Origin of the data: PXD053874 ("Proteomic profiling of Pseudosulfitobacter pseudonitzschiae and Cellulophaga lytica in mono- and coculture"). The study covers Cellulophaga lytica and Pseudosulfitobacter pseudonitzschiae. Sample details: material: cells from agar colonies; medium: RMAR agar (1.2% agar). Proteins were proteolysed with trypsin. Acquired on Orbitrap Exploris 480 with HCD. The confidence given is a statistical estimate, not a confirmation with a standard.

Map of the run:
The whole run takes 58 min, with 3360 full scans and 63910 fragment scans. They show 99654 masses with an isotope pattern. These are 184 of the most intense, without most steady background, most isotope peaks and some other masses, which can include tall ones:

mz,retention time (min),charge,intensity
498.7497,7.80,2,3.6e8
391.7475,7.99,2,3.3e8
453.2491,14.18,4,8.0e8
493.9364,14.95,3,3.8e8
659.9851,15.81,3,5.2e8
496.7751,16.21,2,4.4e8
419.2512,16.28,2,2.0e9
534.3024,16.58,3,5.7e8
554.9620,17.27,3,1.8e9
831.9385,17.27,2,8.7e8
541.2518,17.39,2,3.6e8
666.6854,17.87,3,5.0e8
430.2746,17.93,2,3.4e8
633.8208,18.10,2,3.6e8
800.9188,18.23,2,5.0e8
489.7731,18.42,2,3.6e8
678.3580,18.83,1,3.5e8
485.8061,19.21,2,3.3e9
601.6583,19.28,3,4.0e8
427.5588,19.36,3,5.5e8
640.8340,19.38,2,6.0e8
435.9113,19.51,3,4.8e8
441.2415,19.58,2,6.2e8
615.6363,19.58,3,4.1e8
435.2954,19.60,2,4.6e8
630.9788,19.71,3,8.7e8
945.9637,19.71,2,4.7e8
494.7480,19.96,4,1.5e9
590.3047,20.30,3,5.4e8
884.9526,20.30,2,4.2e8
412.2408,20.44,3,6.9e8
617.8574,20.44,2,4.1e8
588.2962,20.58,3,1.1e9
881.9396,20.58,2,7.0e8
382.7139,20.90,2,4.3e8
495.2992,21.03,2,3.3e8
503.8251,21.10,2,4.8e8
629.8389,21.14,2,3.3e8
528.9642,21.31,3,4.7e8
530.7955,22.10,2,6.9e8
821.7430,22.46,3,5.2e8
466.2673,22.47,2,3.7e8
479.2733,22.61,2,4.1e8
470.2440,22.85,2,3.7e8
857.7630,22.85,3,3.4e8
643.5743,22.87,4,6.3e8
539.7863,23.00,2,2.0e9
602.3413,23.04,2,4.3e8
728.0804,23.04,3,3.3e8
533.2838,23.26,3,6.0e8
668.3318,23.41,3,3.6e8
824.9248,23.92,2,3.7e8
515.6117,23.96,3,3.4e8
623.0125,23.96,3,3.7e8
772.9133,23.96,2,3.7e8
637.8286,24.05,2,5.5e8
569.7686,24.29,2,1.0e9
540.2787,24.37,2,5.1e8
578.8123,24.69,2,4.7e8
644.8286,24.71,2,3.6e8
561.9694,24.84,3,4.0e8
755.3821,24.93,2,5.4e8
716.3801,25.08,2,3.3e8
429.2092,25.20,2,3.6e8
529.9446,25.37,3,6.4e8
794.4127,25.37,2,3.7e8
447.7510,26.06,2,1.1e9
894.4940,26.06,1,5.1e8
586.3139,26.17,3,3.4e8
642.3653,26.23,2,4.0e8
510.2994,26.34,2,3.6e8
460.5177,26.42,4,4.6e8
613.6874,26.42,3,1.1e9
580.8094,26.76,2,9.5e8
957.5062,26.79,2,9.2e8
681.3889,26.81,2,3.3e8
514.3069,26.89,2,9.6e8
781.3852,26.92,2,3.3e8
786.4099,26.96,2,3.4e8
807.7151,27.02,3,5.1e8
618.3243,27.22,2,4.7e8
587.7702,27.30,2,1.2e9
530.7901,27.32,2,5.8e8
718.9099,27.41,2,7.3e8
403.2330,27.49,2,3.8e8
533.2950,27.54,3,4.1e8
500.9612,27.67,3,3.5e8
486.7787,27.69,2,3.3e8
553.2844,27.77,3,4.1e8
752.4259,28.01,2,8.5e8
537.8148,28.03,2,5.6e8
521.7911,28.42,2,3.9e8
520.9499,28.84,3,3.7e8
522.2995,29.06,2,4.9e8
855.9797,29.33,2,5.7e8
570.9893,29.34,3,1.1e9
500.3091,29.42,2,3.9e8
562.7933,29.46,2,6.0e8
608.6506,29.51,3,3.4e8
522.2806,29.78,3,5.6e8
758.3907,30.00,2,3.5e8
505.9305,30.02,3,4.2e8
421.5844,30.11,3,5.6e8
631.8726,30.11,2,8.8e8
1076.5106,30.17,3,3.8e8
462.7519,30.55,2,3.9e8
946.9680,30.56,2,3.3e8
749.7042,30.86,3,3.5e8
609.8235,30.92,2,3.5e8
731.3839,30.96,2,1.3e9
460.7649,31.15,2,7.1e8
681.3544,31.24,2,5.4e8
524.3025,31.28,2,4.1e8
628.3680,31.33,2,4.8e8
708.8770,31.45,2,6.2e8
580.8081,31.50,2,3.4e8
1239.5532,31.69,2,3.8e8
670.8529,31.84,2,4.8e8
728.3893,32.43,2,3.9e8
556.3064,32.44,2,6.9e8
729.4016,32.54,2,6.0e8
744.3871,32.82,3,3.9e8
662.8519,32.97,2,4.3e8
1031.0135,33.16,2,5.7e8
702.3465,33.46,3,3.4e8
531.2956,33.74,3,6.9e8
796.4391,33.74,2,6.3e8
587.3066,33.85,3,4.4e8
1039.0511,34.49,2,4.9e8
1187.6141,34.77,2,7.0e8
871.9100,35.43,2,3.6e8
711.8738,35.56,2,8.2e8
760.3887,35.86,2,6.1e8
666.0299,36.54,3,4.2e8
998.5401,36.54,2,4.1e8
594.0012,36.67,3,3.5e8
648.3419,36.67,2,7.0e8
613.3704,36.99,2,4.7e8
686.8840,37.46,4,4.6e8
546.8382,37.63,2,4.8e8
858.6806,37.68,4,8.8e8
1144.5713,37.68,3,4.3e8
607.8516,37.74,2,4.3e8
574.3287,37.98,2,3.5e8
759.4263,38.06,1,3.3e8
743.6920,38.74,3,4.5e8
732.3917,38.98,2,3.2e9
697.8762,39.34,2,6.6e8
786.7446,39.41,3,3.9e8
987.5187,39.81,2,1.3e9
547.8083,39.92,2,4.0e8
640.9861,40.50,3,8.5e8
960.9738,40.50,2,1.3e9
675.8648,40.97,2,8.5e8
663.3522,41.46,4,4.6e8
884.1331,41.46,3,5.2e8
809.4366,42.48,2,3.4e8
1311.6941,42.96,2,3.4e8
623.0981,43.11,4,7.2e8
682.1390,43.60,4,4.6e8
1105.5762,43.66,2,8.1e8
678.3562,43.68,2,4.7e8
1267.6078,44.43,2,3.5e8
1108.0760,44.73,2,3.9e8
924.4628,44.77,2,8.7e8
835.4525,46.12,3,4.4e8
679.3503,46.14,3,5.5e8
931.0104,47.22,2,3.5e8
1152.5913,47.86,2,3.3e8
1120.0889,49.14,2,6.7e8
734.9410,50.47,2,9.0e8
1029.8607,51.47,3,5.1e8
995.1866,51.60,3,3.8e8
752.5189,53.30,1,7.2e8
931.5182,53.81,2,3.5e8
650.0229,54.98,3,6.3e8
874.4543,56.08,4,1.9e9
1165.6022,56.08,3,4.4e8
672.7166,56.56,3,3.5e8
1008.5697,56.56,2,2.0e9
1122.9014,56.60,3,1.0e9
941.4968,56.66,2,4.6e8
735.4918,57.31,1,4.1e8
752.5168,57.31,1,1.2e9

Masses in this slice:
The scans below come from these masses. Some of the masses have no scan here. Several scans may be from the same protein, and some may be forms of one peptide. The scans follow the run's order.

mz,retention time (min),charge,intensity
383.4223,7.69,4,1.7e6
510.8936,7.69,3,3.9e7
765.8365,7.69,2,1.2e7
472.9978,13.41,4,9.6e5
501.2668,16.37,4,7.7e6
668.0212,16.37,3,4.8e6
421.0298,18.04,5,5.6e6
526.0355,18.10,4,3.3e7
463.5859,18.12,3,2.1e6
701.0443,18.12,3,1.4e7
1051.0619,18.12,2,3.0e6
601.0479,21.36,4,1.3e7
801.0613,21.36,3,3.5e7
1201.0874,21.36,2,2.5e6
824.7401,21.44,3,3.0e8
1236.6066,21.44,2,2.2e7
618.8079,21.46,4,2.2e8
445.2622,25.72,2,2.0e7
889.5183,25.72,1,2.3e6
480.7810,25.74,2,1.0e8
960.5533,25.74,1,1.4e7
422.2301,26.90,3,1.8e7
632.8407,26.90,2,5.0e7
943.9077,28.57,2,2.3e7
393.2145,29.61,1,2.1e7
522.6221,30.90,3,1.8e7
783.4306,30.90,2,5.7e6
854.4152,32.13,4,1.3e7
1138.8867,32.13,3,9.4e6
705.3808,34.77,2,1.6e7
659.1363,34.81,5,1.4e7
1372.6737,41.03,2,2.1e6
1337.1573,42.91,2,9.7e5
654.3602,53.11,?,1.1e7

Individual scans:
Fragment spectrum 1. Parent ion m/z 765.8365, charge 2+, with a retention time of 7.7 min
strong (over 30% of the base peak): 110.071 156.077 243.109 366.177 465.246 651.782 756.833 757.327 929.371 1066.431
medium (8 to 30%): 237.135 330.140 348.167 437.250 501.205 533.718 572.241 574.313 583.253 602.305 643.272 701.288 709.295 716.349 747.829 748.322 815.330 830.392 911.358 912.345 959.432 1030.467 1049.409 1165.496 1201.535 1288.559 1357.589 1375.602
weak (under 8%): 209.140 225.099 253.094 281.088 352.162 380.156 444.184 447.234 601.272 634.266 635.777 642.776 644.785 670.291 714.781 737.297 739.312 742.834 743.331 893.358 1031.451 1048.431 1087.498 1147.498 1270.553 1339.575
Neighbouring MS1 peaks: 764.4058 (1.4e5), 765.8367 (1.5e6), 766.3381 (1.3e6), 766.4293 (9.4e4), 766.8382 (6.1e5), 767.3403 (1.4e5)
Peak annotations:
- 110.071: imm(H)
- 156.077: y(1)
- 209.140: internal-HV-CO
- 225.099: y(2)-H2O
- 237.135: internal-HV
- 243.109: y(2)
- 253.094: internal-DH
- 330.140: y(3)
- 348.167: b(3)-H2O
- 352.162: internal-DHV
- 366.177: b(3)
- 437.250: a(4)
- 444.184: y(4)
- 447.234: b(4)-H2O
- 465.246: b(4)
- 501.205: y(5)
- 533.718: y(10)++
- 572.241: y(6)
- 574.313: a(5)
- 583.253: y(11)++
- 601.272: b(11)++
- 602.305: b(5)
- 635.777: b(12)-H2O++
- 642.776: y(12)-H2O++
- 643.272: y(12)-NH3++
- 644.785: b(12)++
- 651.782: y(12)++
- 701.288: y(7)
- 709.295: y(13)++
- 716.349: b(6)
- 756.833: p-H2O++
- 757.327: p-NH3++
- 815.330: y(8)
- 830.392: b(7)
- 911.358: y(9)-H2O
- 912.345: y(9)-NH3
- 929.371: y(9)
- 959.432: b(8)
- 1030.467: b(9)
- 1049.409: y(10)-NH3
- 1066.431: y(10)
- 1087.498: b(10)
- 1147.498: y(11)-H2O
- 1165.496: y(11)
- 1201.535: b(11)
- 1270.553: b(12)-H2O
- 1288.559: b(12)
- 1357.589: b(13)-H2O
- 1375.602: b(13)
Candidate: IDHVHNNEAGNSSH 99%
Protein: Copper-binding protein MbnP-like domain-containing protein (Celly_0910, F0RDJ4)

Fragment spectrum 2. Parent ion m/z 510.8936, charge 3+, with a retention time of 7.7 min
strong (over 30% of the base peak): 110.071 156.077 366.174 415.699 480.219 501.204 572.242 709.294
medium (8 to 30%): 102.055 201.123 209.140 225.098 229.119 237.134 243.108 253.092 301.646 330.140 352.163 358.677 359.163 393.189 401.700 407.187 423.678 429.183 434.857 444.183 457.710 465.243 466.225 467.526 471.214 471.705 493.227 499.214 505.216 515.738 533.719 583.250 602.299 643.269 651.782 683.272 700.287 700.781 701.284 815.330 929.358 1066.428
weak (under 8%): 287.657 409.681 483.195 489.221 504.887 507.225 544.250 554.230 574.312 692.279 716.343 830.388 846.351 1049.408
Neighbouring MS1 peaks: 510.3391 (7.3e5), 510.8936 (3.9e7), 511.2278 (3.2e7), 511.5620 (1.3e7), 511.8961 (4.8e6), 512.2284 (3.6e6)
The same neutral mass as scan 1, in a different charge state and at about the same time. Recurring here: scan 1's y(6), y(7), y(8), y(10), y(10)++, y(11)++, y(12)++ and y(13)++.
Peak annotations:
- 102.055: imm(E)
- 110.071: imm(H)
- 156.077: y(1)
- 201.123: a(2)
- 209.140: internal-HV-CO
- 225.098: y(2)-H2O
- 229.119: b(2)
- 237.134: internal-HV
- 243.108: y(2)
- 253.092: internal-DH
- 330.140: y(3)
- 352.163: internal-DHV
- 358.677: b(6)++
- 366.174: b(3)
- 407.187: b(7)-NH3++
- 415.699: b(7)++
- 434.857: y(12)+++
- 444.183: y(4)
- 465.243: b(4)
- 471.214: b(8)-H2O++
- 471.705: b(8)-NH3++
- 480.219: b(8)++
- 483.195: y(5)-H2O
- 489.221: internal-DHVH
- 501.204: y(5)
- 504.887: p-H2O+++
- 505.216: p-NH3+++
- 507.225: b(9)-NH3++
- 515.738: b(9)++
- 533.719: y(10)++
- 544.250: b(10)++
- 554.230: y(6)-H2O
- 572.242: y(6)
- 574.312: a(5)
- 583.250: y(11)++
- 602.299: b(5)
- 643.269: y(12)-NH3++
- 651.782: y(12)++
- 683.272: y(7)-H2O
- 700.287: y(13)-H2O++
- 700.781: y(13)-NH3++
- 701.284: y(7)
- 709.294: y(13)++
- 716.343: b(6)
- 815.330: y(8)
- 830.388: b(7)
- 1049.408: y(10)-NH3
- 1066.428: y(10)
Candidate: IDHVHNNEAGNSSH 99%
Protein: Copper-binding protein MbnP-like domain-containing protein (Celly_0910, F0RDJ4)

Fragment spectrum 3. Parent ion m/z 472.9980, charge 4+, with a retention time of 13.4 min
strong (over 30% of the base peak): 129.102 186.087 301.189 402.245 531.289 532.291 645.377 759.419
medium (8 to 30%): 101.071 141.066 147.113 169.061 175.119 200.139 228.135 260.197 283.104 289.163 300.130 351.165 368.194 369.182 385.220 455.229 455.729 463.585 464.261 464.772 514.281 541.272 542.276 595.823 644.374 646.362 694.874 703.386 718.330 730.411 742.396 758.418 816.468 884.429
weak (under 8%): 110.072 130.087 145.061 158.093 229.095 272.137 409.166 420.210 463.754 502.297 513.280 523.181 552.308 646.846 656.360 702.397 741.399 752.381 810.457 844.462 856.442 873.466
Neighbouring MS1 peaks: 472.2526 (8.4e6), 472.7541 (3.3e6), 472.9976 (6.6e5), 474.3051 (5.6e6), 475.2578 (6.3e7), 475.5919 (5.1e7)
Peak annotations:
- 101.071: imm(Q)
- 110.072: imm(H)
- 145.061: b(2)
- 158.093: y(1)-NH3
- 175.119: y(1)
- 368.194: b(4)-H2O
- 369.182: b(4)-NH3
- 463.585: y(13)+++
- 552.308: y(10)++
- 595.823: y(11)++
- 694.874: y(13)++
- 752.381: y(14)++
- 810.457: y(7)
Candidate: SGQIDPTSGHVHLEAGKR 85%
Protein: Probable ATP-binding protein YbiT (Celly_2667, F0R9Y9)

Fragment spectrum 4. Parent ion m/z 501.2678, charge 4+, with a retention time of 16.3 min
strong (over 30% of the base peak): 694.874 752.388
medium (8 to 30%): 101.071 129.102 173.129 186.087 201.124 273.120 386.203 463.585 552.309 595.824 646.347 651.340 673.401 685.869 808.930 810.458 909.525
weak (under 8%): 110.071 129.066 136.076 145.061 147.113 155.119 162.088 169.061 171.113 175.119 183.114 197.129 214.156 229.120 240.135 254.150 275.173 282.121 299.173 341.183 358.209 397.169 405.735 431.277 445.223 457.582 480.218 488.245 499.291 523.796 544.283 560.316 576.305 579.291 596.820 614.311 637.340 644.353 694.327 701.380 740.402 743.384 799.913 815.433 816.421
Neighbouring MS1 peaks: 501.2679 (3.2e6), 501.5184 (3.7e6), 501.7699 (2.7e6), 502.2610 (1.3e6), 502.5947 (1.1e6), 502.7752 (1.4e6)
Against scan 3, this peptide measures about 113.08 Da heavier. The peaks in common include that scan's y(1), y(7), y(10)++, y(11)++, y(13)++, y(13)+++ and y(14)++.
Peak annotations:
- 101.071: imm(Q)
- 110.071: imm(H)
- 129.066: internal-AG
- 145.061: internal-SG
- 173.129: a(2)
- 175.119: y(1)
- 183.114: b(2)-H2O
- 186.087: internal-GQ
- 201.124: b(2)
- 229.120: internal-ID
- 240.135: b(3)-H2O
- 273.120: internal-SGQ
- 282.121: internal-SGH
- 299.173: internal-GQI
- 358.209: a(4)
- 386.203: b(4)
- 405.735: y(7)++
- 431.277: y(4)
- 463.585: y(13)+++
- 480.218: internal-PTSGH
- 499.291: b(5)
- 523.796: y(9)++
- 552.309: y(10)++
- 560.316: y(5)
- 579.291: internal-PTSGHV
- 595.824: y(11)++
- 614.311: b(6)
- 637.340: y(12)-H2O++
- 646.347: y(12)++
- 673.401: y(6)
- 685.869: y(13)-H2O++
- 694.874: y(13)++
- 743.384: y(14)-H2O++
- 752.388: y(14)++
- 808.930: y(15)++
- 810.458: y(7)
- 909.525: y(8)
Candidate: LSGQIDPTSGHVHLEAGKR 99%
Protein: Probable ATP-binding protein YbiT (Celly_2667, F0R9Y9)

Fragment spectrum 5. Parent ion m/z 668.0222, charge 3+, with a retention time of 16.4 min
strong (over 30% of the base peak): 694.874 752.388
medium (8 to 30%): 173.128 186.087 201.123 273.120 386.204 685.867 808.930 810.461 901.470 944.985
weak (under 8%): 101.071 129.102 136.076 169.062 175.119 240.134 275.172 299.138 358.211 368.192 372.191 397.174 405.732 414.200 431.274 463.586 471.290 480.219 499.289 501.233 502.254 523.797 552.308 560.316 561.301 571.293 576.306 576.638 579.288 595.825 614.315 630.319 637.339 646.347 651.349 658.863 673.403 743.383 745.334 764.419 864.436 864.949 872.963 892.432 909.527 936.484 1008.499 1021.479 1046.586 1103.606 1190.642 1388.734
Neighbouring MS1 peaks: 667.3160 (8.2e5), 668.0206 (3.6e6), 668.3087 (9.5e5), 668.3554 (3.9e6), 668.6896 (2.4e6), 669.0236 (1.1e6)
Same neutral mass as scan 4, at another charge and at about the same time. Recurring here: that scan's y(8), y(9)++, y(10)++, y(11)++, y(12)++, y(13)++, y(14)++ and y(15)++.
Peak annotations:
- 101.071: imm(Q)
- 173.128: a(2)
- 175.119: y(1)
- 186.087: internal-GQ
- 201.123: b(2)
- 240.134: b(3)-H2O
- 273.120: internal-SGQ
- 358.211: a(4)
- 368.192: b(4)-H2O
- 386.204: b(4)
- 405.732: y(7)++
- 414.200: internal-GQID
- 431.274: y(4)
- 471.290: a(5)
- 480.219: internal-PTSGH
- 499.289: b(5)
- 523.797: y(9)++
- 552.308: y(10)++
- 560.316: y(5)
- 579.288: internal-PTSGHV
- 595.825: y(11)++
- 614.315: b(6)
- 637.339: y(12)-H2O++
- 646.347: y(12)++
- 673.403: y(6)
- 685.867: y(13)-H2O++
- 694.874: y(13)++
- 743.383: y(14)-H2O++
- 752.388: y(14)++
- 808.930: y(15)++
- 810.461: y(7)
- 872.963: y(16)++
- 901.470: y(17)++
- 909.527: y(8)
- 944.985: y(18)++
- 1046.586: y(9)
- 1103.606: y(10)
- 1190.642: y(11)
- 1388.734: y(13)
Candidate: LSGQIDPTSGHVHLEAGKR 99%
Protein: Probable ATP-binding protein YbiT (Celly_2667, F0R9Y9)

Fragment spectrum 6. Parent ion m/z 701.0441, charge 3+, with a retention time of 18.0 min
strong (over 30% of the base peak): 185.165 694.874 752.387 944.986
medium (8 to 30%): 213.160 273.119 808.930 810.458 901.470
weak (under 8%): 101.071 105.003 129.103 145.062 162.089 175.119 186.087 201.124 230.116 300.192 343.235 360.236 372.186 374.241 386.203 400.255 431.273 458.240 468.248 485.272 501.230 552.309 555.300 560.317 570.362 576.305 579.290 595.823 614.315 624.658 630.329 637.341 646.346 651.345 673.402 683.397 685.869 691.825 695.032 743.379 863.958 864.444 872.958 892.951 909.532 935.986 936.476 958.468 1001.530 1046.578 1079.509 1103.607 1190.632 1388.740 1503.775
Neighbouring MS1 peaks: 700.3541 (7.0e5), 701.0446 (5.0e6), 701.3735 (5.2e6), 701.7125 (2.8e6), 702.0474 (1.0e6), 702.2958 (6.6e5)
Relative to scan 5, this peptide measures about 99.07 Da heavier. Shared peaks include that scan's y(11)++, y(13), y(13)++, y(14)++, y(15)++, y(16)++, y(17)++ and y(18)++. Shifted by that mass: scan 5's b(2) to 300.192 (b(3) here), b(4) to 485.272 (b(5) here).
Peak annotations:
- 101.071: imm(Q)
- 145.062: internal-SG
- 175.119: y(1)
- 185.165: a(2)
- 186.087: internal-GQ
- 201.124: internal-LS
- 213.160: b(2)
- 273.119: internal-SGQ
- 300.192: b(3)
- 360.236: y(3)
- 386.203: internal-LSGQ
- 431.273: y(4)
- 468.248: b(5)-NH3
- 485.272: b(5)
- 552.309: y(10)++
- 560.317: y(5)
- 579.290: internal-PTSGHV
- 595.823: y(11)++
- 630.329: y(18)+++
- 673.402: y(6)
- 685.869: y(13)-H2O++
- 694.874: y(13)++
- 743.379: y(14)-H2O++
- 752.387: y(14)++
- 808.930: y(15)++
- 810.458: y(7)
- 863.958: y(16)-H2O++
- 864.444: y(16)-NH3++
- 872.958: y(16)++
- 892.951: y(17)-NH3++
- 901.470: y(17)++
- 909.532: y(8)
- 935.986: y(18)-H2O++
- 936.476: y(18)-NH3++
- 944.986: y(18)++
- 1001.530: y(19)++
- 1046.578: y(9)
- 1103.607: y(10)
- 1190.632: y(11)
- 1388.740: y(13)
- 1503.775: y(14)
Candidate: VLSGQIDPTSGHVHLEAGKR 99%
Protein: Probable ATP-binding protein YbiT (Celly_2667, F0R9Y9)

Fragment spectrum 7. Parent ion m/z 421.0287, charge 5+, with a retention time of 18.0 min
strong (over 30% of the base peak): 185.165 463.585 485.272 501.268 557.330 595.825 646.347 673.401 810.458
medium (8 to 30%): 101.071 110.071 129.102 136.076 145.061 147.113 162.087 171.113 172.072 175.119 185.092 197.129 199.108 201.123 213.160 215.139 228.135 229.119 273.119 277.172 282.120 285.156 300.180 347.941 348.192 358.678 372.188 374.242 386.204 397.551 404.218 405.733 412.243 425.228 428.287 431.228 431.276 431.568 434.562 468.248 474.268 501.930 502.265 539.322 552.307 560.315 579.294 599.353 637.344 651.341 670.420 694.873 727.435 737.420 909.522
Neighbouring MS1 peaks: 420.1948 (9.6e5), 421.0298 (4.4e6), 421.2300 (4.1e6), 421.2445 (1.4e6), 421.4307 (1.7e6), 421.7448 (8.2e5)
The same neutral mass as scan 6, at another charge and at about the same time. Shared peaks include that scan's y(4), y(5), y(6), y(7), y(8), y(10)++, y(11)++ and y(13)++.
Peak annotations:
- 101.071: imm(Q)
- 110.071: imm(H)
- 145.061: internal-SG
- 171.113: internal-PT-CO
- 175.119: y(1)
- 185.165: a(2)
- 199.108: internal-PT
- 201.123: internal-LS
- 213.160: b(2)
- 229.119: internal-ID
- 273.119: internal-SGQ
- 282.120: internal-SGH
- 386.204: internal-LSGQ
- 397.551: y(11)+++
- 405.733: y(7)++
- 431.276: y(4)
- 463.585: y(13)+++
- 468.248: b(5)-NH3
- 485.272: b(5)
- 501.930: y(14)+++
- 502.265: y(14)+++ iso1
- 552.307: y(10)++
- 560.315: y(5)
- 595.825: y(11)++
- 637.344: y(12)-H2O++
- 673.401: y(6)
- 694.873: y(13)++
- 810.458: y(7)
- 909.522: y(8)
Candidate: VLSGQIDPTSGHVHLEAGKR 99%
Protein: Probable ATP-binding protein YbiT (Celly_2667, F0R9Y9)
Probable second peptide in the scan: NGLEPLAK (2+), giving y(1) 147.113, b(2) 172.072, b(3) 285.156, y(4) 428.287, y(5) 557.330, y(7) 727.435

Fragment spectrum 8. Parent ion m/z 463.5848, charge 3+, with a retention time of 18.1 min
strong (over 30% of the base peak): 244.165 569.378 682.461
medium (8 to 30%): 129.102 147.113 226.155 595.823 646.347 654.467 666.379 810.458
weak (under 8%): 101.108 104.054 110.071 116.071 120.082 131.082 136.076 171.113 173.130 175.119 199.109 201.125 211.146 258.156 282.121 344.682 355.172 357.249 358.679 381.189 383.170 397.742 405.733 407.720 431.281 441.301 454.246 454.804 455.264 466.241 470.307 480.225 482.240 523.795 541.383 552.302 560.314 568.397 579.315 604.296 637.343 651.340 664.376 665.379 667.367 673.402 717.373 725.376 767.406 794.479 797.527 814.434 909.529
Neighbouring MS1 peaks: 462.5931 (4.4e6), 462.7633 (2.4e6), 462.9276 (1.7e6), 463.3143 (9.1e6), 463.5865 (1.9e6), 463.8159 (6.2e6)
Relative to scan 3, the neutral mass is about 500.23 Da lighter. Recurring here: that scan's y(1), y(7), y(10)++ and y(11)++.
Peak annotations:
- 101.108: imm(K)
- 110.071: imm(H)
- 171.113: a(2)
- 175.119: y(1)
- 199.109: b(2)
- 282.121: internal-SGH
- 358.679: b(7)++
- 381.189: internal-SGHV
- 383.170: internal-TSGH
- 405.733: y(7)++
- 455.264: y(8)++
- 480.225: b(5)
- 523.795: y(9)++
- 552.302: y(10)++
- 560.314: y(5)
- 595.823: y(11)++
- 637.343: y(12)-H2O++
- 646.347: y(12)++
- 673.402: y(6)
- 810.458: y(7)
- 909.529: y(8)
Candidate: PTSGHVHLEAGKR 99%
Protein: Probable ATP-binding protein YbiT (Celly_2667, F0R9Y9)

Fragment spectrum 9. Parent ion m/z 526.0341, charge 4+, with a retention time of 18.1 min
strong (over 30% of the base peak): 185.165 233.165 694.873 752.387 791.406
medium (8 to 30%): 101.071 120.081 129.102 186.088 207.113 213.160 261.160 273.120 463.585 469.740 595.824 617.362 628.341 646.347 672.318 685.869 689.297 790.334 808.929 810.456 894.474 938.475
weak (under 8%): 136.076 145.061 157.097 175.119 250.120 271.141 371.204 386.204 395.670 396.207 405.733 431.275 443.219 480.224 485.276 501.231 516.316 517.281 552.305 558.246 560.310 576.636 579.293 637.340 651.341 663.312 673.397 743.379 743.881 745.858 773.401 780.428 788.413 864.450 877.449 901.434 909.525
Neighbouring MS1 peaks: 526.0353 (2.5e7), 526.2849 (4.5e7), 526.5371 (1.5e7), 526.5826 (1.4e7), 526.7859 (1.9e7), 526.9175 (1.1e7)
The same neutral mass as scan 7, at another charge and at about the same time. Recurring here: that scan's y(6), y(7), y(7)++, y(8), y(10)++, y(11)++, y(13)++ and y(13)+++.
Peak annotations:
- 101.071: imm(Q)
- 145.061: internal-SG
- 175.119: y(1)
- 185.165: a(2)
- 186.088: internal-GQ
- 213.160: b(2)
- 273.120: internal-SGQ
- 386.204: internal-LSGQ
- 405.733: y(7)++
- 431.275: y(4)
- 463.585: y(13)+++
- 480.224: internal-PTSGH
- 485.276: b(5)
- 552.305: y(10)++
- 560.310: y(5)
- 579.293: internal-PTSGHV
- 595.824: y(11)++
- 673.397: y(6)
- 685.869: y(13)-H2O++
- 694.873: y(13)++
- 743.379: y(14)-H2O++
- 743.881: y(14)-NH3++
- 752.387: y(14)++
- 808.929: y(15)++
- 810.456: y(7)
- 864.450: y(16)-NH3++
- 909.525: y(8)
Candidate: VLSGQIDPTSGHVHLEAGKR 99%
Protein: Probable ATP-binding protein YbiT (Celly_2667, F0R9Y9)
Probable second peptide in the scan: GVNYTAGLQK (2+), giving b(2) 157.097, b(3) 271.141, y(5) 516.316, y(6) 617.362, b(7) 663.312, y(7) 780.428, y(8) 894.474

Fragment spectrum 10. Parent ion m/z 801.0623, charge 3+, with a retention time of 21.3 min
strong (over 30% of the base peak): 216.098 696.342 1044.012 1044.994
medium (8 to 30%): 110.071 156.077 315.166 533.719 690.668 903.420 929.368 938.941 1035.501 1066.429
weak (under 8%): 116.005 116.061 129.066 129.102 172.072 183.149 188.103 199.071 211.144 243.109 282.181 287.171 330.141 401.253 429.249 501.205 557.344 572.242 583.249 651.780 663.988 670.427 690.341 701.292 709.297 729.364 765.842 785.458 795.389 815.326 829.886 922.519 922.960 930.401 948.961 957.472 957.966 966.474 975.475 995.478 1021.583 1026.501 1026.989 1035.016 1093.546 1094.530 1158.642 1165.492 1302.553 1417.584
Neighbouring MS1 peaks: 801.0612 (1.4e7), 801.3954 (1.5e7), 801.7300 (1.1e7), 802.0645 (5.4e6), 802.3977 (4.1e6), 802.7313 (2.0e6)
Relative to scan 2, this peptide measures about 870.51 Da heavier. The peaks in common include scan 2's y(6), y(7), y(8), y(10), y(10)++, y(11)++, y(12)++ and y(13)++.
Peak annotations:
- 110.071: imm(H)
- 129.066: internal-AG
- 156.077: y(1)
- 172.072: internal-GN
- 183.149: internal-PL-CO
- 188.103: a(2)
- 199.071: b(2)-NH3
- 211.144: internal-PL
- 216.098: b(2)
- 243.109: y(2)
- 282.181: internal-PLA
- 287.171: a(3)
- 315.166: b(3)
- 330.141: y(3)
- 429.249: internal-PLAF
- 501.205: y(5)
- 533.719: y(10)++
- 557.344: internal-PLAFK
- 572.242: y(6)
- 583.249: y(11)++
- 651.780: y(12)++
- 670.427: internal-PLAFKI
- 696.342: y(19)+++
- 701.292: y(7)
- 709.297: y(13)++
- 729.364: y(20)+++
- 765.842: y(14)++
- 795.389: p-NH3+++
- 815.326: y(8)
- 829.886: y(15)++
- 903.420: y(16)++
- 929.368: y(9)
- 938.941: y(17)++
- 995.478: y(18)++
- 1035.501: y(19)-NH3++
- 1044.012: y(19)++
- 1066.429: y(10)
- 1093.546: y(20)++
- 1165.492: y(11)
- 1302.553: y(12)
- 1417.584: y(13)
Candidate: TNVPLAFKIDHVHNNEAGNSSH 99%
Protein: Copper-binding protein MbnP-like domain-containing protein (Celly_0910, F0RDJ4)

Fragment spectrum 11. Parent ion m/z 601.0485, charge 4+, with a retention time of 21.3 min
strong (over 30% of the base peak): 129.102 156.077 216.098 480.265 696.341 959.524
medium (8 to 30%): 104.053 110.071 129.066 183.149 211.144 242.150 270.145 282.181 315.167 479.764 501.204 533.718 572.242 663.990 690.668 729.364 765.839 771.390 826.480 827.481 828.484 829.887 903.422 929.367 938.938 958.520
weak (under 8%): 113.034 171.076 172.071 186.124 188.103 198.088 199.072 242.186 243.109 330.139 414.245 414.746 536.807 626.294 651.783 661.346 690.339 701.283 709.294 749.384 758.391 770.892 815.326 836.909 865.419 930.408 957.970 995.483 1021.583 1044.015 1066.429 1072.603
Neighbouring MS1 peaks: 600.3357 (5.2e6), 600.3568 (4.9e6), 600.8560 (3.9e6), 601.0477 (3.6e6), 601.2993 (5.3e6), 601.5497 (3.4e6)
Same neutral mass as scan 10, in a different charge state and at about the same time. Shared peaks include that scan's y(14)++, y(15)++, y(16)++, y(17)++, y(18)++, y(19)++, y(19)+++ and y(20)+++.
Peak annotations:
- 110.071: imm(H)
- 129.066: internal-AG
- 156.077: y(1)
- 172.071: internal-GN
- 183.149: internal-PL-CO
- 188.103: a(2)
- 198.088: b(2)-H2O
- 199.072: b(2)-NH3
- 211.144: internal-PL
- 216.098: b(2)
- 242.186: internal-KI
- 243.109: y(2)
- 282.181: internal-PLA
- 315.167: b(3)
- 330.139: y(3)
- 501.204: y(5)
- 533.718: y(10)++
- 572.242: y(6)
- 626.294: y(17)+++
- 651.783: y(12)++
- 663.990: y(18)+++
- 696.341: y(19)+++
- 701.283: y(7)
- 709.294: y(13)++
- 729.364: y(20)+++
- 765.839: y(14)++
- 815.326: y(8)
- 829.887: y(15)++
- 903.422: y(16)++
- 929.367: y(9)
- 938.938: y(17)++
- 995.483: y(18)++
- 1044.015: y(19)++
- 1066.429: y(10)
Candidate: TNVPLAFKIDHVHNNEAGNSSH 99%
Protein: Copper-binding protein MbnP-like domain-containing protein (Celly_0910, F0RDJ4)

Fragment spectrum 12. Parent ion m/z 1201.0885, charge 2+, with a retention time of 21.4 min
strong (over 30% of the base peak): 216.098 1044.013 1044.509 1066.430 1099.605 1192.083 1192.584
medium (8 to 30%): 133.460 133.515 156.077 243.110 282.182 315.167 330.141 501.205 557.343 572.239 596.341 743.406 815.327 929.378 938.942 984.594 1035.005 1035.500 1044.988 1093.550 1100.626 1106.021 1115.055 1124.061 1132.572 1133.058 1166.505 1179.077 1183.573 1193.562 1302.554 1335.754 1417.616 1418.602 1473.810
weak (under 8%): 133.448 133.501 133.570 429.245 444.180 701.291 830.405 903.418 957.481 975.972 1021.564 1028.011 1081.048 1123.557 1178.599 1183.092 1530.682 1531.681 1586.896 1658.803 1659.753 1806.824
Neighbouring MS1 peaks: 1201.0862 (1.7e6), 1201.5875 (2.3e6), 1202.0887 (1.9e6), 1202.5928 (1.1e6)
The same neutral mass as scan 11, in a different charge state and at about the same time. Recurring here: that scan's y(6), y(7), y(8), y(9), y(10), y(16)++, y(17)++ and y(19)++.
Peak annotations:
- 156.077: y(1)
- 216.098: b(2)
- 243.110: y(2)
- 282.182: internal-PLA
- 315.167: b(3)
- 330.141: y(3)
- 444.180: y(4)
- 501.205: y(5)
- 557.343: internal-PLAFK
- 572.239: y(6)
- 596.341: b(6)
- 701.291: y(7)
- 743.406: b(7)
- 815.327: y(8)
- 903.418: y(16)++
- 929.378: y(9)
- 938.942: y(17)++
- 984.594: b(9)
- 1028.011: b(19)-NH3++
- 1035.005: y(19)-H2O++
- 1035.500: y(19)-NH3++
- 1044.013: y(19)++
- 1044.509: y(19)++ iso1
- 1066.430: y(10)
- 1093.550: y(20)++
- 1099.605: b(10)
- 1115.055: b(21)-NH3++
- 1123.557: b(21)++
- 1192.083: p-H2O++
- 1192.584: p-NH3++
- 1302.554: y(12)
- 1335.754: b(12)
- 1530.682: y(14)
- 1531.681: y(14) iso1
Candidate: TNVPLAFKIDHVHNNEAGNSSH 99%
Protein: Copper-binding protein MbnP-like domain-containing protein (Celly_0910, F0RDJ4)

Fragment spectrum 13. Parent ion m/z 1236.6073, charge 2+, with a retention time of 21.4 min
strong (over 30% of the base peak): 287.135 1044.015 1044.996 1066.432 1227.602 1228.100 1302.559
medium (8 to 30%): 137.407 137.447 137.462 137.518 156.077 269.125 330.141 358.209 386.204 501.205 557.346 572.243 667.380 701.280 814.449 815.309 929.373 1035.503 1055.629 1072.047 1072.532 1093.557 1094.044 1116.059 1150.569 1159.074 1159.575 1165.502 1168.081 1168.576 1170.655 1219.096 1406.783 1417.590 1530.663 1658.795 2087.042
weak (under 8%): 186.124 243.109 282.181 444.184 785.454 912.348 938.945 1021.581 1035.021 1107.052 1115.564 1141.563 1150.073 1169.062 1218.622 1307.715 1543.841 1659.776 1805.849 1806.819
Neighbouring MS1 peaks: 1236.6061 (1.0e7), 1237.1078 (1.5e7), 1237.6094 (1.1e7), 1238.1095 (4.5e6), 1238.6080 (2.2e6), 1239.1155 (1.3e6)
Compared with scan 10, the neutral mass is about 71.03 Da heavier. Recurring here: scan 10's y(9), y(10), y(11), y(12), y(13), y(17)++, y(19)++ and y(20)++. Moved by the same mass: that scan's b(2) to 287.135 (b(3) here), b(3) to 386.204 (b(4) here).
Peak annotations:
- 156.077: y(1)
- 243.109: y(2)
- 269.125: b(3)-H2O
- 282.181: internal-PLA
- 287.135: b(3)
- 330.141: y(3)
- 358.209: a(4)
- 386.204: b(4)
- 444.184: y(4)
- 501.205: y(5)
- 557.346: internal-PLAFK
- 572.243: y(6)
- 667.380: b(7)
- 701.280: y(7)
- 814.449: b(8)
- 912.348: y(9)-NH3
- 929.373: y(9)
- 938.945: y(17)++
- 1035.021: y(19)-H2O++
- 1035.503: y(19)-NH3++
- 1044.015: y(19)++
- 1055.629: b(10)
- 1066.432: y(10)
- 1072.047: b(20)++
- 1093.557: y(20)++
- 1107.052: b(21)-NH3++
- 1115.564: b(21)++
- 1116.059: b(21)++ iso1
- 1141.563: y(21)-H2O++
- 1150.073: b(22)-H2O++
- 1150.569: y(21)++
- 1159.074: b(22)++
- 1159.575: b(22)++ iso1
- 1165.502: y(11)
- 1170.655: b(11)
- 1227.602: p-H2O++
- 1228.100: p-NH3++
- 1302.559: y(12)
- 1307.715: b(12)
- 1406.783: b(13)
- 1417.590: y(13)
- 1530.663: y(14)
- 1543.841: b(14)
- 1658.795: y(15)
- 1805.849: y(16)
- 2087.042: y(19)
Candidate: ATNVPLAFKIDHVHNNEAGNSSH 99%
Protein: Copper-binding protein MbnP-like domain-containing protein (Celly_0910, F0RDJ4)

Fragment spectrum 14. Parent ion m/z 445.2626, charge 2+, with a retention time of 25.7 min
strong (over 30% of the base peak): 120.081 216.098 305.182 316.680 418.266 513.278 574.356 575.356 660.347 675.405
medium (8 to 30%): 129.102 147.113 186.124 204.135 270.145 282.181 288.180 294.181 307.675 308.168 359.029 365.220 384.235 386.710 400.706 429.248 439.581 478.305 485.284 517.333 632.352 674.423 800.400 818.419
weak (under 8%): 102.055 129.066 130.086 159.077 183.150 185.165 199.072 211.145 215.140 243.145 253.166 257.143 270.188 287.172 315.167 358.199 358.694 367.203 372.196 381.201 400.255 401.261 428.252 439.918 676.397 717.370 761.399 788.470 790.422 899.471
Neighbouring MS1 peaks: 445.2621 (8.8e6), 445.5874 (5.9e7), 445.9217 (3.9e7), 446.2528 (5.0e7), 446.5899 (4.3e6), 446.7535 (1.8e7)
Against scan 12, the neutral mass is about 1511.65 Da lighter. Shared peaks include that scan's b(2) and b(3). Shifted by that mass, divided by the ion's charge: that scan's y(19)++ to 288.180 (y(5)++ here).
Peak annotations:
- 120.081: imm(F)
- 129.102: y(1)-H2O
- 130.086: y(1)-NH3
- 147.113: y(1)
- 199.072: b(2)-NH3
- 216.098: b(2)
- 282.181: internal-PLA
- 287.172: a(3)
- 288.180: y(5)++
- 294.181: y(2)
- 315.167: b(3)
- 365.220: y(3)
- 429.248: internal-PLAF
- 478.305: y(4)
- 575.356: y(5)
- 674.423: y(6)
- 788.470: y(7)
Candidate: TNVPLAFK 99%
Protein: Copper-binding protein MbnP-like domain-containing protein (Celly_0910, F0RDJ4)

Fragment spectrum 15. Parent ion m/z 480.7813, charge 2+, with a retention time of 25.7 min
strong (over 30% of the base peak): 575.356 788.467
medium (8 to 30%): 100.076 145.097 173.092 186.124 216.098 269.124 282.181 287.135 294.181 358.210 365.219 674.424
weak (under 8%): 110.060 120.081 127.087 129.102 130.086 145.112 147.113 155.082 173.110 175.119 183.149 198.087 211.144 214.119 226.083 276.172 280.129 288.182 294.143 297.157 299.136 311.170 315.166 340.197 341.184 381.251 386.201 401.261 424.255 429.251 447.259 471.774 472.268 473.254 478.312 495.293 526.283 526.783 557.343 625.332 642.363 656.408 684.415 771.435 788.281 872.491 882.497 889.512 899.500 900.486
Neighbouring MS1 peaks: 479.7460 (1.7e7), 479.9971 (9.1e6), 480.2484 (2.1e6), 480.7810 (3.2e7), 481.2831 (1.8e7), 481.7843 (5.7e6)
Compared with scan 14, this peptide measures about 71.04 Da heavier. The two peak together, so the shorter may have broken off the longer in the ion source. The peaks in common include scan 14's y(1), y(2), y(3), y(5), y(5)++, y(6) and y(7). Shifted by that mass: scan 14's b(2) to 287.135 (b(3) here), b(3) to 386.201 (b(4) here).
Peak annotations:
- 120.081: imm(F)
- 129.102: y(1)-H2O
- 130.086: y(1)-NH3
- 145.097: a(2)
- 147.113: y(1)
- 155.082: b(2)-H2O
- 173.092: b(2)
- 183.149: internal-PL-CO
- 186.124: internal-NV-CO
- 198.087: internal-TN-H2O
- 211.144: internal-PL
- 214.119: internal-NV
- 216.098: internal-TN
- 269.124: b(3)-H2O
- 276.172: y(2)-H2O
- 282.181: internal-PLA
- 287.135: b(3)
- 288.182: y(5)++
- 294.181: y(2)
- 297.157: internal-TNV-H2O
- 311.170: internal-NVP
- 315.166: internal-TNV
- 358.210: a(4)
- 365.219: y(3)
- 381.251: internal-VPLA
- 386.201: b(4)
- 424.255: internal-NVPL
- 429.251: internal-PLAF
- 471.774: p-H2O++
- 472.268: p-NH3++
- 575.356: y(5)
- 674.424: y(6)
- 771.435: y(7)-NH3
- 788.467: y(7)
- 872.491: y(8)-NH3
- 889.512: y(8)
Candidate: ATNVPLAFK 99%
Protein: Copper-binding protein MbnP-like domain-containing protein (Celly_0910, F0RDJ4)

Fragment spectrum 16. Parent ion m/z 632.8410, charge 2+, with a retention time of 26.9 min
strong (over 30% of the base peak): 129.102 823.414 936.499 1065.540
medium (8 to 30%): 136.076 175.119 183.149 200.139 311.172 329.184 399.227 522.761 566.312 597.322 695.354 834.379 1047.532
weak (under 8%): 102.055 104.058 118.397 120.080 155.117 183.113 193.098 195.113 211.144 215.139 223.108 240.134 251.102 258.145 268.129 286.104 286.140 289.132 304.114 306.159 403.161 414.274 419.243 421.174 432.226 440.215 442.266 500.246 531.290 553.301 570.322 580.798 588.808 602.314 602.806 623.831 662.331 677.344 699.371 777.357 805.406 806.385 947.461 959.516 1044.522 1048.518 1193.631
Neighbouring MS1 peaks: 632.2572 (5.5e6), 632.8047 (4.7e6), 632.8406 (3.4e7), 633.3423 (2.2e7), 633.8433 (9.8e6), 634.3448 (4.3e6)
Peak annotations:
- 102.055: imm(E)
- 120.080: imm(F)
- 175.119: y(1)
- 183.113: b(2)-NH3
- 200.139: b(2)
- 240.134: internal-KE-H2O
- 258.145: internal-KE
- 289.132: y(2)-NH3
- 306.159: y(2)
- 311.172: b(3)-H2O
- 329.184: b(3)
- 414.274: a(4)
- 419.243: y(3)
- 442.266: b(4)
- 553.301: b(5)-NH3
- 566.312: y(4)
- 570.322: b(5)
- 588.808: y(9)-NH3++
- 597.322: y(9)++
- 623.831: p-H2O++
- 677.344: y(5)-H2O
- 695.354: y(5)
- 699.371: b(6)
- 805.406: y(6)-H2O
- 806.385: y(6)-NH3
- 823.414: y(6)
- 936.499: y(7)
- 959.516: b(8)
- 1047.532: y(8)-H2O
- 1048.518: y(8)-NH3
- 1065.540: y(8)
- 1193.631: y(9)
Candidate: AKELQEFIMR 99%
Protein: Probable ATP-binding protein YbiT (Celly_2667, F0R9Y9)

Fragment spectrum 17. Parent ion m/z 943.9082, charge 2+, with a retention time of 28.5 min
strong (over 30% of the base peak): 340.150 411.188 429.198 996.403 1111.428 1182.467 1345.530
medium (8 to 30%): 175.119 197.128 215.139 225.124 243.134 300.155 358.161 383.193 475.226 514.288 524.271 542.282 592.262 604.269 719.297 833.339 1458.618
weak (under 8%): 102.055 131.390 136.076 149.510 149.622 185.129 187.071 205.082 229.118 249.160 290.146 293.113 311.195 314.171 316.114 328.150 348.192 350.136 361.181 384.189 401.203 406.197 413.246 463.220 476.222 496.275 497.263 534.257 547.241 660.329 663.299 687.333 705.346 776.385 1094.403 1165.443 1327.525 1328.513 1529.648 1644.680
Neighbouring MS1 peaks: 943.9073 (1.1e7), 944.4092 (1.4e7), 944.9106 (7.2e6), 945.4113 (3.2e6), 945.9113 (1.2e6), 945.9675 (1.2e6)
Peak annotations:
- 102.055: a(1)
- 136.076: imm(Y)
- 175.119: y(1)
- 185.129: internal-AL
- 187.071: internal-DA
- 215.139: a(2)
- 225.124: b(2)-H2O
- 229.118: internal-ID
- 243.134: b(2)
- 290.146: y(2)
- 300.155: internal-IDA
- 340.150: b(3)-H2O
- 348.192: internal-ALY
- 350.136: internal-YAD
- 358.161: b(3)
- 361.181: y(3)
- 401.203: a(4)
- 411.188: b(4)-H2O
- 429.198: b(4)
- 463.220: internal-DALY
- 475.226: y(4)
- 514.288: a(5)
- 524.271: b(5)-H2O
- 542.282: b(5)
- 604.269: y(5)
- 687.333: b(6)-H2O
- 705.346: b(6)
- 719.297: y(6)
- 776.385: b(7)
- 833.339: y(7)
- 996.403: y(8)
- 1094.403: y(9)-NH3
- 1111.428: y(9)
- 1165.443: y(10)-NH3
- 1182.467: y(10)
- 1327.525: y(11)-H2O
- 1328.513: y(11)-NH3
- 1345.530: y(11)
- 1458.618: y(12)
- 1529.648: y(13)
- 1644.680: y(14)
Candidate: EIDALYADYNDENADR 99%
Protein: Probable ATP-binding protein YbiT (Celly_2667, F0R9Y9)

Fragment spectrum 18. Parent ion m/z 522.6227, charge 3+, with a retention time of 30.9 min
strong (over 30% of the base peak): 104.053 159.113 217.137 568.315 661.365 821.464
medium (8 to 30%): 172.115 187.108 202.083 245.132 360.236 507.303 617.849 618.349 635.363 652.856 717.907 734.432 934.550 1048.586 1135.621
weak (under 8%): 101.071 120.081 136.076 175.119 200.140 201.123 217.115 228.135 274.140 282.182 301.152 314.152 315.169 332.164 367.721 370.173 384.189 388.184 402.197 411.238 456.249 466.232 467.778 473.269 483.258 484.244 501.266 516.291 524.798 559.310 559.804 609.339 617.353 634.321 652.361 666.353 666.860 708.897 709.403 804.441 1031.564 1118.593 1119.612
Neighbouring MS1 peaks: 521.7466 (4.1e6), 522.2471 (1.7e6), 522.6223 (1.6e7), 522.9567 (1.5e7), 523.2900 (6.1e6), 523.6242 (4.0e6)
Peak annotations:
- 101.071: imm(Q)
- 104.053: imm(M)
- 120.081: imm(F)
- 159.113: internal-SV-CO
- 175.119: y(1)
- 187.108: internal-SV
- 200.140: internal-NL-CO
- 201.123: internal-LS
- 202.083: internal-SN
- 217.137: a(2)
- 228.135: internal-NL
- 245.132: b(2)
- 274.140: internal-SVS
- 301.152: internal-VSN
- 314.152: b(3)-H2O
- 315.169: internal-SNL
- 332.164: b(3)
- 360.236: y(3)
- 367.721: y(6)++
- 388.184: internal-SVSN
- 402.197: internal-SNLS
- 411.238: y(7)++
- 467.778: y(8)++
- 507.303: y(4)
- 516.291: y(9)-NH3++
- 524.798: y(9)++
- 559.310: y(10)-H2O++
- 559.804: y(10)-NH3++
- 568.315: y(10)++
- 609.339: y(11)-NH3++
- 617.849: y(11)++
- 618.349: y(11)++ iso1
- 635.363: y(5)
- 652.361: y(12)-H2O++
- 652.856: y(12)-NH3++
- 661.365: y(12)++
- 708.897: y(13)-H2O++
- 709.403: y(13)-H2O++ iso1
- 717.907: y(13)++
- 734.432: y(6)
- 804.441: y(7)-NH3
- 821.464: y(7)
- 934.550: y(8)
- 1031.564: y(9)-NH3
- 1048.586: y(9)
- 1118.593: y(10)-NH3
- 1135.621: y(10)
Candidate: MLSVSNLSVQFGKR 99%
Protein: Probable ATP-binding protein YbiT (Celly_2667, F0R9Y9)

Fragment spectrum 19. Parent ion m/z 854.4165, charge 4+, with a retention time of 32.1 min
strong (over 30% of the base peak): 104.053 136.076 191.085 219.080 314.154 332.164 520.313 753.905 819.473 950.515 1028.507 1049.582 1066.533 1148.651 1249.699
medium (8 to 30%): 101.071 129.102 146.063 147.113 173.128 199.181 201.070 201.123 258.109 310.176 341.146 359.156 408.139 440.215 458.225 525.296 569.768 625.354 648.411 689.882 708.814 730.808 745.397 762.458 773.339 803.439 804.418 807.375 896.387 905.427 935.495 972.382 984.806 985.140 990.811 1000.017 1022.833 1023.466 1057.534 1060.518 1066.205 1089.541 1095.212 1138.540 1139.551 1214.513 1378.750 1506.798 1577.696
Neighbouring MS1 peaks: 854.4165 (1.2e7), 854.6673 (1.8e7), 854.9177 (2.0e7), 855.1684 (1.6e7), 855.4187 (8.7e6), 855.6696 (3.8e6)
Peak annotations:
- 101.071: imm(Q)
- 104.053: imm(M)
- 129.102: y(1)-H2O
- 136.076: imm(Y)
- 147.113: y(1)
- 173.128: internal-SI-CO
- 191.085: a(2)
- 201.070: b(2)-H2O
- 201.123: internal-SI
- 219.080: b(2)
- 258.109: internal-EQ
- 310.176: y(2)
- 314.154: b(3)-H2O
- 332.164: b(3)
- 341.146: internal-QET-H2O
- 359.156: internal-QET
- 408.139: internal-YDE
- 458.225: internal-TVQE
- 520.313: y(4)
- 525.296: y(9)++
- 569.768: b(10)++
- 625.354: y(11)++
- 648.411: y(5)
- 689.882: y(12)++
- 708.814: b(12)++
- 745.397: y(13)-NH3++
- 753.905: y(13)++
- 762.458: y(6)
- 773.339: b(13)++
- 803.439: y(14)++
- 819.473: y(7)
- 896.387: b(15)-H2O++
- 935.495: y(16)++
- 950.515: y(8)
- 990.811: y(25)+++
- 1000.017: y(17)++
- 1028.507: y(26)+++
- 1049.582: y(9)
- 1057.534: y(18)++
- 1066.205: y(27)+++
- 1066.533: y(27)+++ iso1
- 1095.212: y(28)+++
- 1138.540: b(10)
- 1148.651: y(10)
- 1249.699: y(11)
- 1378.750: y(12)
- 1506.798: y(13)
Candidate: MSILEQNHNAYDEYTVQETVVMGNKPLYK 99%
Protein: Probable ATP-binding protein YbiT (Celly_2667, F0R9Y9)

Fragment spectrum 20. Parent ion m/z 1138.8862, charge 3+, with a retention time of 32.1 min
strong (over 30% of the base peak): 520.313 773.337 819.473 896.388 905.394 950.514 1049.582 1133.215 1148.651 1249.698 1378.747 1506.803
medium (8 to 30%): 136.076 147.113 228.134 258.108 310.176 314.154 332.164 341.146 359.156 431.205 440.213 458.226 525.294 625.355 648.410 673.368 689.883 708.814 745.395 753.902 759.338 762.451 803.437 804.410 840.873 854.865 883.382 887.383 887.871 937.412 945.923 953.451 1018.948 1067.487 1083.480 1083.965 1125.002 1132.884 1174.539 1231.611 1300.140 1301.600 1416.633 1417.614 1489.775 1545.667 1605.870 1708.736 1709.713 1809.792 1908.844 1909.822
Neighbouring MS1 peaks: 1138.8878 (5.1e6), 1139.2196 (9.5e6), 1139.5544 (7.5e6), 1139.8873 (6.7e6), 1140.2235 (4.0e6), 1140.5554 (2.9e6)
The same neutral mass as scan 19, in a different charge state and at about the same time. Shared peaks include that scan's y(10), y(11), y(11)++, y(12), y(12)++, y(13), y(13)++ and y(14)++.
Peak annotations:
- 136.076: imm(Y)
- 147.113: y(1)
- 228.134: internal-VQ
- 258.108: internal-EQ
- 310.176: y(2)
- 314.154: b(3)-H2O
- 332.164: b(3)
- 341.146: internal-QET-H2O
- 359.156: internal-QET
- 431.205: internal-MGNK
- 458.226: internal-TVQE
- 520.313: y(4)
- 525.294: y(9)++
- 625.355: y(11)++
- 648.410: y(5)
- 689.883: y(12)++
- 708.814: b(12)++
- 745.395: y(13)-NH3++
- 753.902: y(13)++
- 762.451: y(6)
- 773.337: b(13)++
- 803.437: y(14)++
- 819.473: y(7)
- 854.865: b(14)++
- 896.388: b(15)-H2O++
- 905.394: b(15)++
- 945.923: b(16)-H2O++
- 950.514: y(8)
- 953.451: b(8)
- 1018.948: b(17)++
- 1049.582: y(9)
- 1067.487: b(9)
- 1083.480: b(18)++
- 1125.002: b(19)-H2O++
- 1132.884: p-H2O+++
- 1133.215: p-NH3+++
- 1148.651: y(10)
- 1174.539: b(20)-H2O++
- 1231.611: y(21)++
- 1249.698: y(11)
- 1300.140: y(22)++
- 1301.600: b(11)
- 1378.747: y(12)
- 1416.633: b(12)
- 1489.775: y(13)-NH3
- 1506.803: y(13)
- 1545.667: b(13)
- 1605.870: y(14)
- 1708.736: b(14)
- 1809.792: b(15)
- 1908.844: b(16)
Candidate: MSILEQNHNAYDEYTVQETVVMGNKPLYK 99%
Protein: Probable ATP-binding protein YbiT (Celly_2667, F0R9Y9)

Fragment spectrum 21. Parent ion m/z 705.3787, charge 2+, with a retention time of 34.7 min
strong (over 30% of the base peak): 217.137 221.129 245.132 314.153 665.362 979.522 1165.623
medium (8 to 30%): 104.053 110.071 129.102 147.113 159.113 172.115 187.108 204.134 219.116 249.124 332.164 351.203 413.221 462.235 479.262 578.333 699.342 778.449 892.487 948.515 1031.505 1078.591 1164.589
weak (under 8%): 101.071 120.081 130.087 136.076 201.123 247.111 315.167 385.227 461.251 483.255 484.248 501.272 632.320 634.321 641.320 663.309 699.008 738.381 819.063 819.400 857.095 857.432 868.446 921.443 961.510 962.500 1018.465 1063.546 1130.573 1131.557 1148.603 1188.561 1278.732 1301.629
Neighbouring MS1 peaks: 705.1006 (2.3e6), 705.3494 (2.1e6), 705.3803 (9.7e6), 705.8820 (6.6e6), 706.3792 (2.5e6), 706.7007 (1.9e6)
Relative to scan 18, this peptide measures about 156.10 Da lighter. Shared peaks include that scan's b(2) and b(3). Moved by the same mass: that scan's y(3) to 204.134 (y(2) here), y(4) to 351.203 (y(3) here), y(5) to 479.262 (y(4) here), y(6) to 578.333 (y(5) here), y(7) to 665.362 (y(6) here).
Peak annotations:
- 101.071: imm(Q)
- 104.053: imm(M)
- 120.081: imm(F)
- 129.102: y(1)-H2O
- 130.087: y(1)-NH3
- 147.113: y(1)
- 187.108: y(2)-NH3
- 201.123: internal-LS
- 204.134: y(2)
- 217.137: a(2)
- 245.132: b(2)
- 314.153: b(3)-H2O
- 315.167: internal-SNL
- 332.164: b(3)
- 351.203: y(3)
- 413.221: b(4)-H2O
- 461.251: y(4)-H2O
- 462.235: y(4)-NH3
- 479.262: y(4)
- 578.333: y(5)
- 665.362: y(6)
- 778.449: y(7)
- 892.487: y(8)
- 961.510: y(9)-H2O
- 962.500: y(9)-NH3
- 979.522: y(9)
- 1078.591: y(10)
- 1148.603: y(11)-NH3
- 1165.623: y(11)
Candidate: MLSVSNLSVQFGK 99%
Protein: Probable ATP-binding protein YbiT (Celly_2667, F0R9Y9)
Probable second peptide in the scan: M(ox)VTDPIADYLTR (2+), giving b(2) 247.111, y(6) 738.381, y(8) 948.515, y(9) 1063.546, y(10) 1164.589

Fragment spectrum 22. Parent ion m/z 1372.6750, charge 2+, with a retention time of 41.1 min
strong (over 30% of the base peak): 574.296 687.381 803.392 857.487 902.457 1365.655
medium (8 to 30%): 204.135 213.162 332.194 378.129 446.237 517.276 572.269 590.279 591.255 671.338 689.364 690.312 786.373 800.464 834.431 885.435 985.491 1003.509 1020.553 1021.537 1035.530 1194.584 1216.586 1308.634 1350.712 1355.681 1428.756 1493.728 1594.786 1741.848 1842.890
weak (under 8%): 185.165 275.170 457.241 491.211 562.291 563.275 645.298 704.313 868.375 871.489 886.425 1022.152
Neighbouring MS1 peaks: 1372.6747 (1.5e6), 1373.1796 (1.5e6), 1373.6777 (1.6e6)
Peak annotations:
- 185.165: a(2)
- 204.135: y(2)
- 213.162: b(2)
- 275.170: y(3)
- 332.194: y(4)
- 378.129: internal-FDD
- 446.237: y(5)
- 457.241: b(4)-H2O
- 491.211: internal-LFDD
- 517.276: y(6)
- 562.291: a(5)
- 572.269: b(5)-H2O
- 574.296: y(7)
- 590.279: b(5)
- 671.338: b(6)-H2O
- 687.381: y(8)
- 786.373: b(7)-NH3
- 800.464: y(9)
- 803.392: b(7)
- 857.487: y(10)
- 885.435: b(8)-NH3
- 902.457: b(8)
- 985.491: b(9)-H2O
- 1003.509: b(9)
- 1020.553: y(11)
- 1194.584: y(12)
- 1308.634: y(13)
- 1365.655: y(14)
- 1493.728: y(15)
- 1594.786: y(16)
- 1741.848: y(17)
- 1842.890: y(18)
Candidate: VLFDDVNVTFTQGNC[+71.0371]YGIIGANGAGK 90%
Protein: Probable ATP-binding protein YbiT (Celly_2667, F0R9Y9)

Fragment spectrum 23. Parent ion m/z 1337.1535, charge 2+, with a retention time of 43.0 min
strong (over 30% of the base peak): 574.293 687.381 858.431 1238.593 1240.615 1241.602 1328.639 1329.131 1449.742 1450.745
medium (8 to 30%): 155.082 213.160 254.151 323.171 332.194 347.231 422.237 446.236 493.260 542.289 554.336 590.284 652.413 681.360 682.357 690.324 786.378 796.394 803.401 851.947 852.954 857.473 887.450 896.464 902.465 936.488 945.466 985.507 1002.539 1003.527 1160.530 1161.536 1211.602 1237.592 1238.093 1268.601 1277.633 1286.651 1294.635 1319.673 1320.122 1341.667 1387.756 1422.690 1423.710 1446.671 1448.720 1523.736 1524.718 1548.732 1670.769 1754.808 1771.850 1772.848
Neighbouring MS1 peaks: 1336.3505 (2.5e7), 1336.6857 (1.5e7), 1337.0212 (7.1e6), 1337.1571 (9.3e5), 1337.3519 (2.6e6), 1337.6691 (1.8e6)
Against scan 22, the neutral mass is about 71.04 Da lighter. The peaks in common include that scan's b(7), b(8), b(9), y(4), y(5), y(7), y(8) and y(10). Moved by the same mass: scan 22's y(13) to 1237.592, y(14) to 1294.635, y(15) to 1422.690, y(16) to 1523.736, y(18) to 1771.850.
Peak annotations:
- 213.160: b(2)
- 332.194: y(4)
- 446.236: y(5)
- 574.293: y(7)
- 590.284: b(5)
- 687.381: y(8)
- 786.378: b(7)-NH3
- 803.401: b(7)
- 857.473: y(10)
- 902.465: b(8)
- 985.507: b(9)-H2O
- 1003.527: b(9)
- 1237.592: y(13)
- 1294.635: y(14)
- 1328.639: p-NH3++
- 1329.131: p-NH3++ iso1
- 1422.690: y(15)
- 1523.736: y(16)
- 1670.769: y(17)
- 1754.808: y(18)-NH3
- 1771.850: y(18)
- 1772.848: y(18) iso1
Candidate: VLFDDVNVTFTQGNCYGIIGANGAGK 90%
Protein: Probable ATP-binding protein YbiT (Celly_2667, F0R9Y9)

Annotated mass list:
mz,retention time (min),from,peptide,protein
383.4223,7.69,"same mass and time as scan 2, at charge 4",IDHVHNNEAGNSSH,Copper-binding protein MbnP-like domain-containing protein (F0RDJ4)
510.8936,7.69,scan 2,IDHVHNNEAGNSSH,Copper-binding protein MbnP-like domain-containing protein (F0RDJ4)
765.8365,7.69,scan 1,IDHVHNNEAGNSSH,Copper-binding protein MbnP-like domain-containing protein (F0RDJ4)
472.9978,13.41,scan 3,SGQIDPTSGHVHLEAGKR,Probable ATP-binding protein YbiT (F0R9Y9)
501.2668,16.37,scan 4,LSGQIDPTSGHVHLEAGKR,Probable ATP-binding protein YbiT (F0R9Y9)
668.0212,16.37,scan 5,LSGQIDPTSGHVHLEAGKR,Probable ATP-binding protein YbiT (F0R9Y9)
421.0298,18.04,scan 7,VLSGQIDPTSGHVHLEAGKR,Probable ATP-binding protein YbiT (F0R9Y9)
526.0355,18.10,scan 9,VLSGQIDPTSGHVHLEAGKR,Probable ATP-binding protein YbiT (F0R9Y9)
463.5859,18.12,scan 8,PTSGHVHLEAGKR,Probable ATP-binding protein YbiT (F0R9Y9)
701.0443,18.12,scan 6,VLSGQIDPTSGHVHLEAGKR,Probable ATP-binding protein YbiT (F0R9Y9)
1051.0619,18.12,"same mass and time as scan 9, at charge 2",VLSGQIDPTSGHVHLEAGKR,Probable ATP-binding protein YbiT (F0R9Y9)
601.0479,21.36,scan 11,TNVPLAFKIDHVHNNEAGNSSH,Copper-binding protein MbnP-like domain-containing protein (F0RDJ4)
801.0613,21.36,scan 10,TNVPLAFKIDHVHNNEAGNSSH,Copper-binding protein MbnP-like domain-containing protein (F0RDJ4)
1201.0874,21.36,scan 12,TNVPLAFKIDHVHNNEAGNSSH,Copper-binding protein MbnP-like domain-containing protein (F0RDJ4)
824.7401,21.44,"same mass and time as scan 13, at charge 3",ATNVPLAFKIDHVHNNEAGNSSH,Copper-binding protein MbnP-like domain-containing protein (F0RDJ4)
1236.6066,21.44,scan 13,ATNVPLAFKIDHVHNNEAGNSSH,Copper-binding protein MbnP-like domain-containing protein (F0RDJ4)
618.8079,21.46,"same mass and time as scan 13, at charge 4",ATNVPLAFKIDHVHNNEAGNSSH,Copper-binding protein MbnP-like domain-containing protein (F0RDJ4)
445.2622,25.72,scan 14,TNVPLAFK,Copper-binding protein MbnP-like domain-containing protein (F0RDJ4)
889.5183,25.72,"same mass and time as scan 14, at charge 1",TNVPLAFK,Copper-binding protein MbnP-like domain-containing protein (F0RDJ4)
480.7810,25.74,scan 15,ATNVPLAFK,Copper-binding protein MbnP-like domain-containing protein (F0RDJ4)
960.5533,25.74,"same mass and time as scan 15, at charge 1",ATNVPLAFK,Copper-binding protein MbnP-like domain-containing protein (F0RDJ4)
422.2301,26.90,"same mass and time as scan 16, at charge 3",AKELQEFIMR,Probable ATP-binding protein YbiT (F0R9Y9)
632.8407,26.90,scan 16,AKELQEFIMR,Probable ATP-binding protein YbiT (F0R9Y9)
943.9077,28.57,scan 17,EIDALYADYNDENADR,Probable ATP-binding protein YbiT (F0R9Y9)
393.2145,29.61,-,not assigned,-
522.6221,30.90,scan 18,MLSVSNLSVQFGKR,Probable ATP-binding protein YbiT (F0R9Y9)
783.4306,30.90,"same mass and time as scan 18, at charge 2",MLSVSNLSVQFGKR,Probable ATP-binding protein YbiT (F0R9Y9)
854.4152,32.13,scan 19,MSILEQNHNAYDEYTVQETVVMGNKPLYK,Probable ATP-binding protein YbiT (F0R9Y9)
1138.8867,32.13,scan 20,MSILEQNHNAYDEYTVQETVVMGNKPLYK,Probable ATP-binding protein YbiT (F0R9Y9)
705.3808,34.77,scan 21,MLSVSNLSVQFGK,Probable ATP-binding protein YbiT (F0R9Y9)
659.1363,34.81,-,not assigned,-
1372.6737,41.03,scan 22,VLFDDVNVTFTQGNC[+71.0371]YGIIGANGAGK,Probable ATP-binding protein YbiT (F0R9Y9)
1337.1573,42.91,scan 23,VLFDDVNVTFTQGNCYGIIGANGAGK,Probable ATP-binding protein YbiT (F0R9Y9)
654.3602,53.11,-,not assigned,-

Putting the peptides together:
- Scans 1, 2, 10, 11, 12, 13, 14 and 15: 5 peptides of Copper-binding protein MbnP-like domain-containing protein (Celly_0910, F0RDJ4). These scans cover residues 254-276 of its 276 residues.
- Scans 3, 4, 5, 6, 7, 8, 9, 16, 17, 18, 19, 20, 21, 22 and 23: 10 peptides of Probable ATP-binding protein YbiT (Celly_2667, F0R9Y9). These scans cover residues 1-40, 46-94, 98-113 and 260-269 of its 540 residues.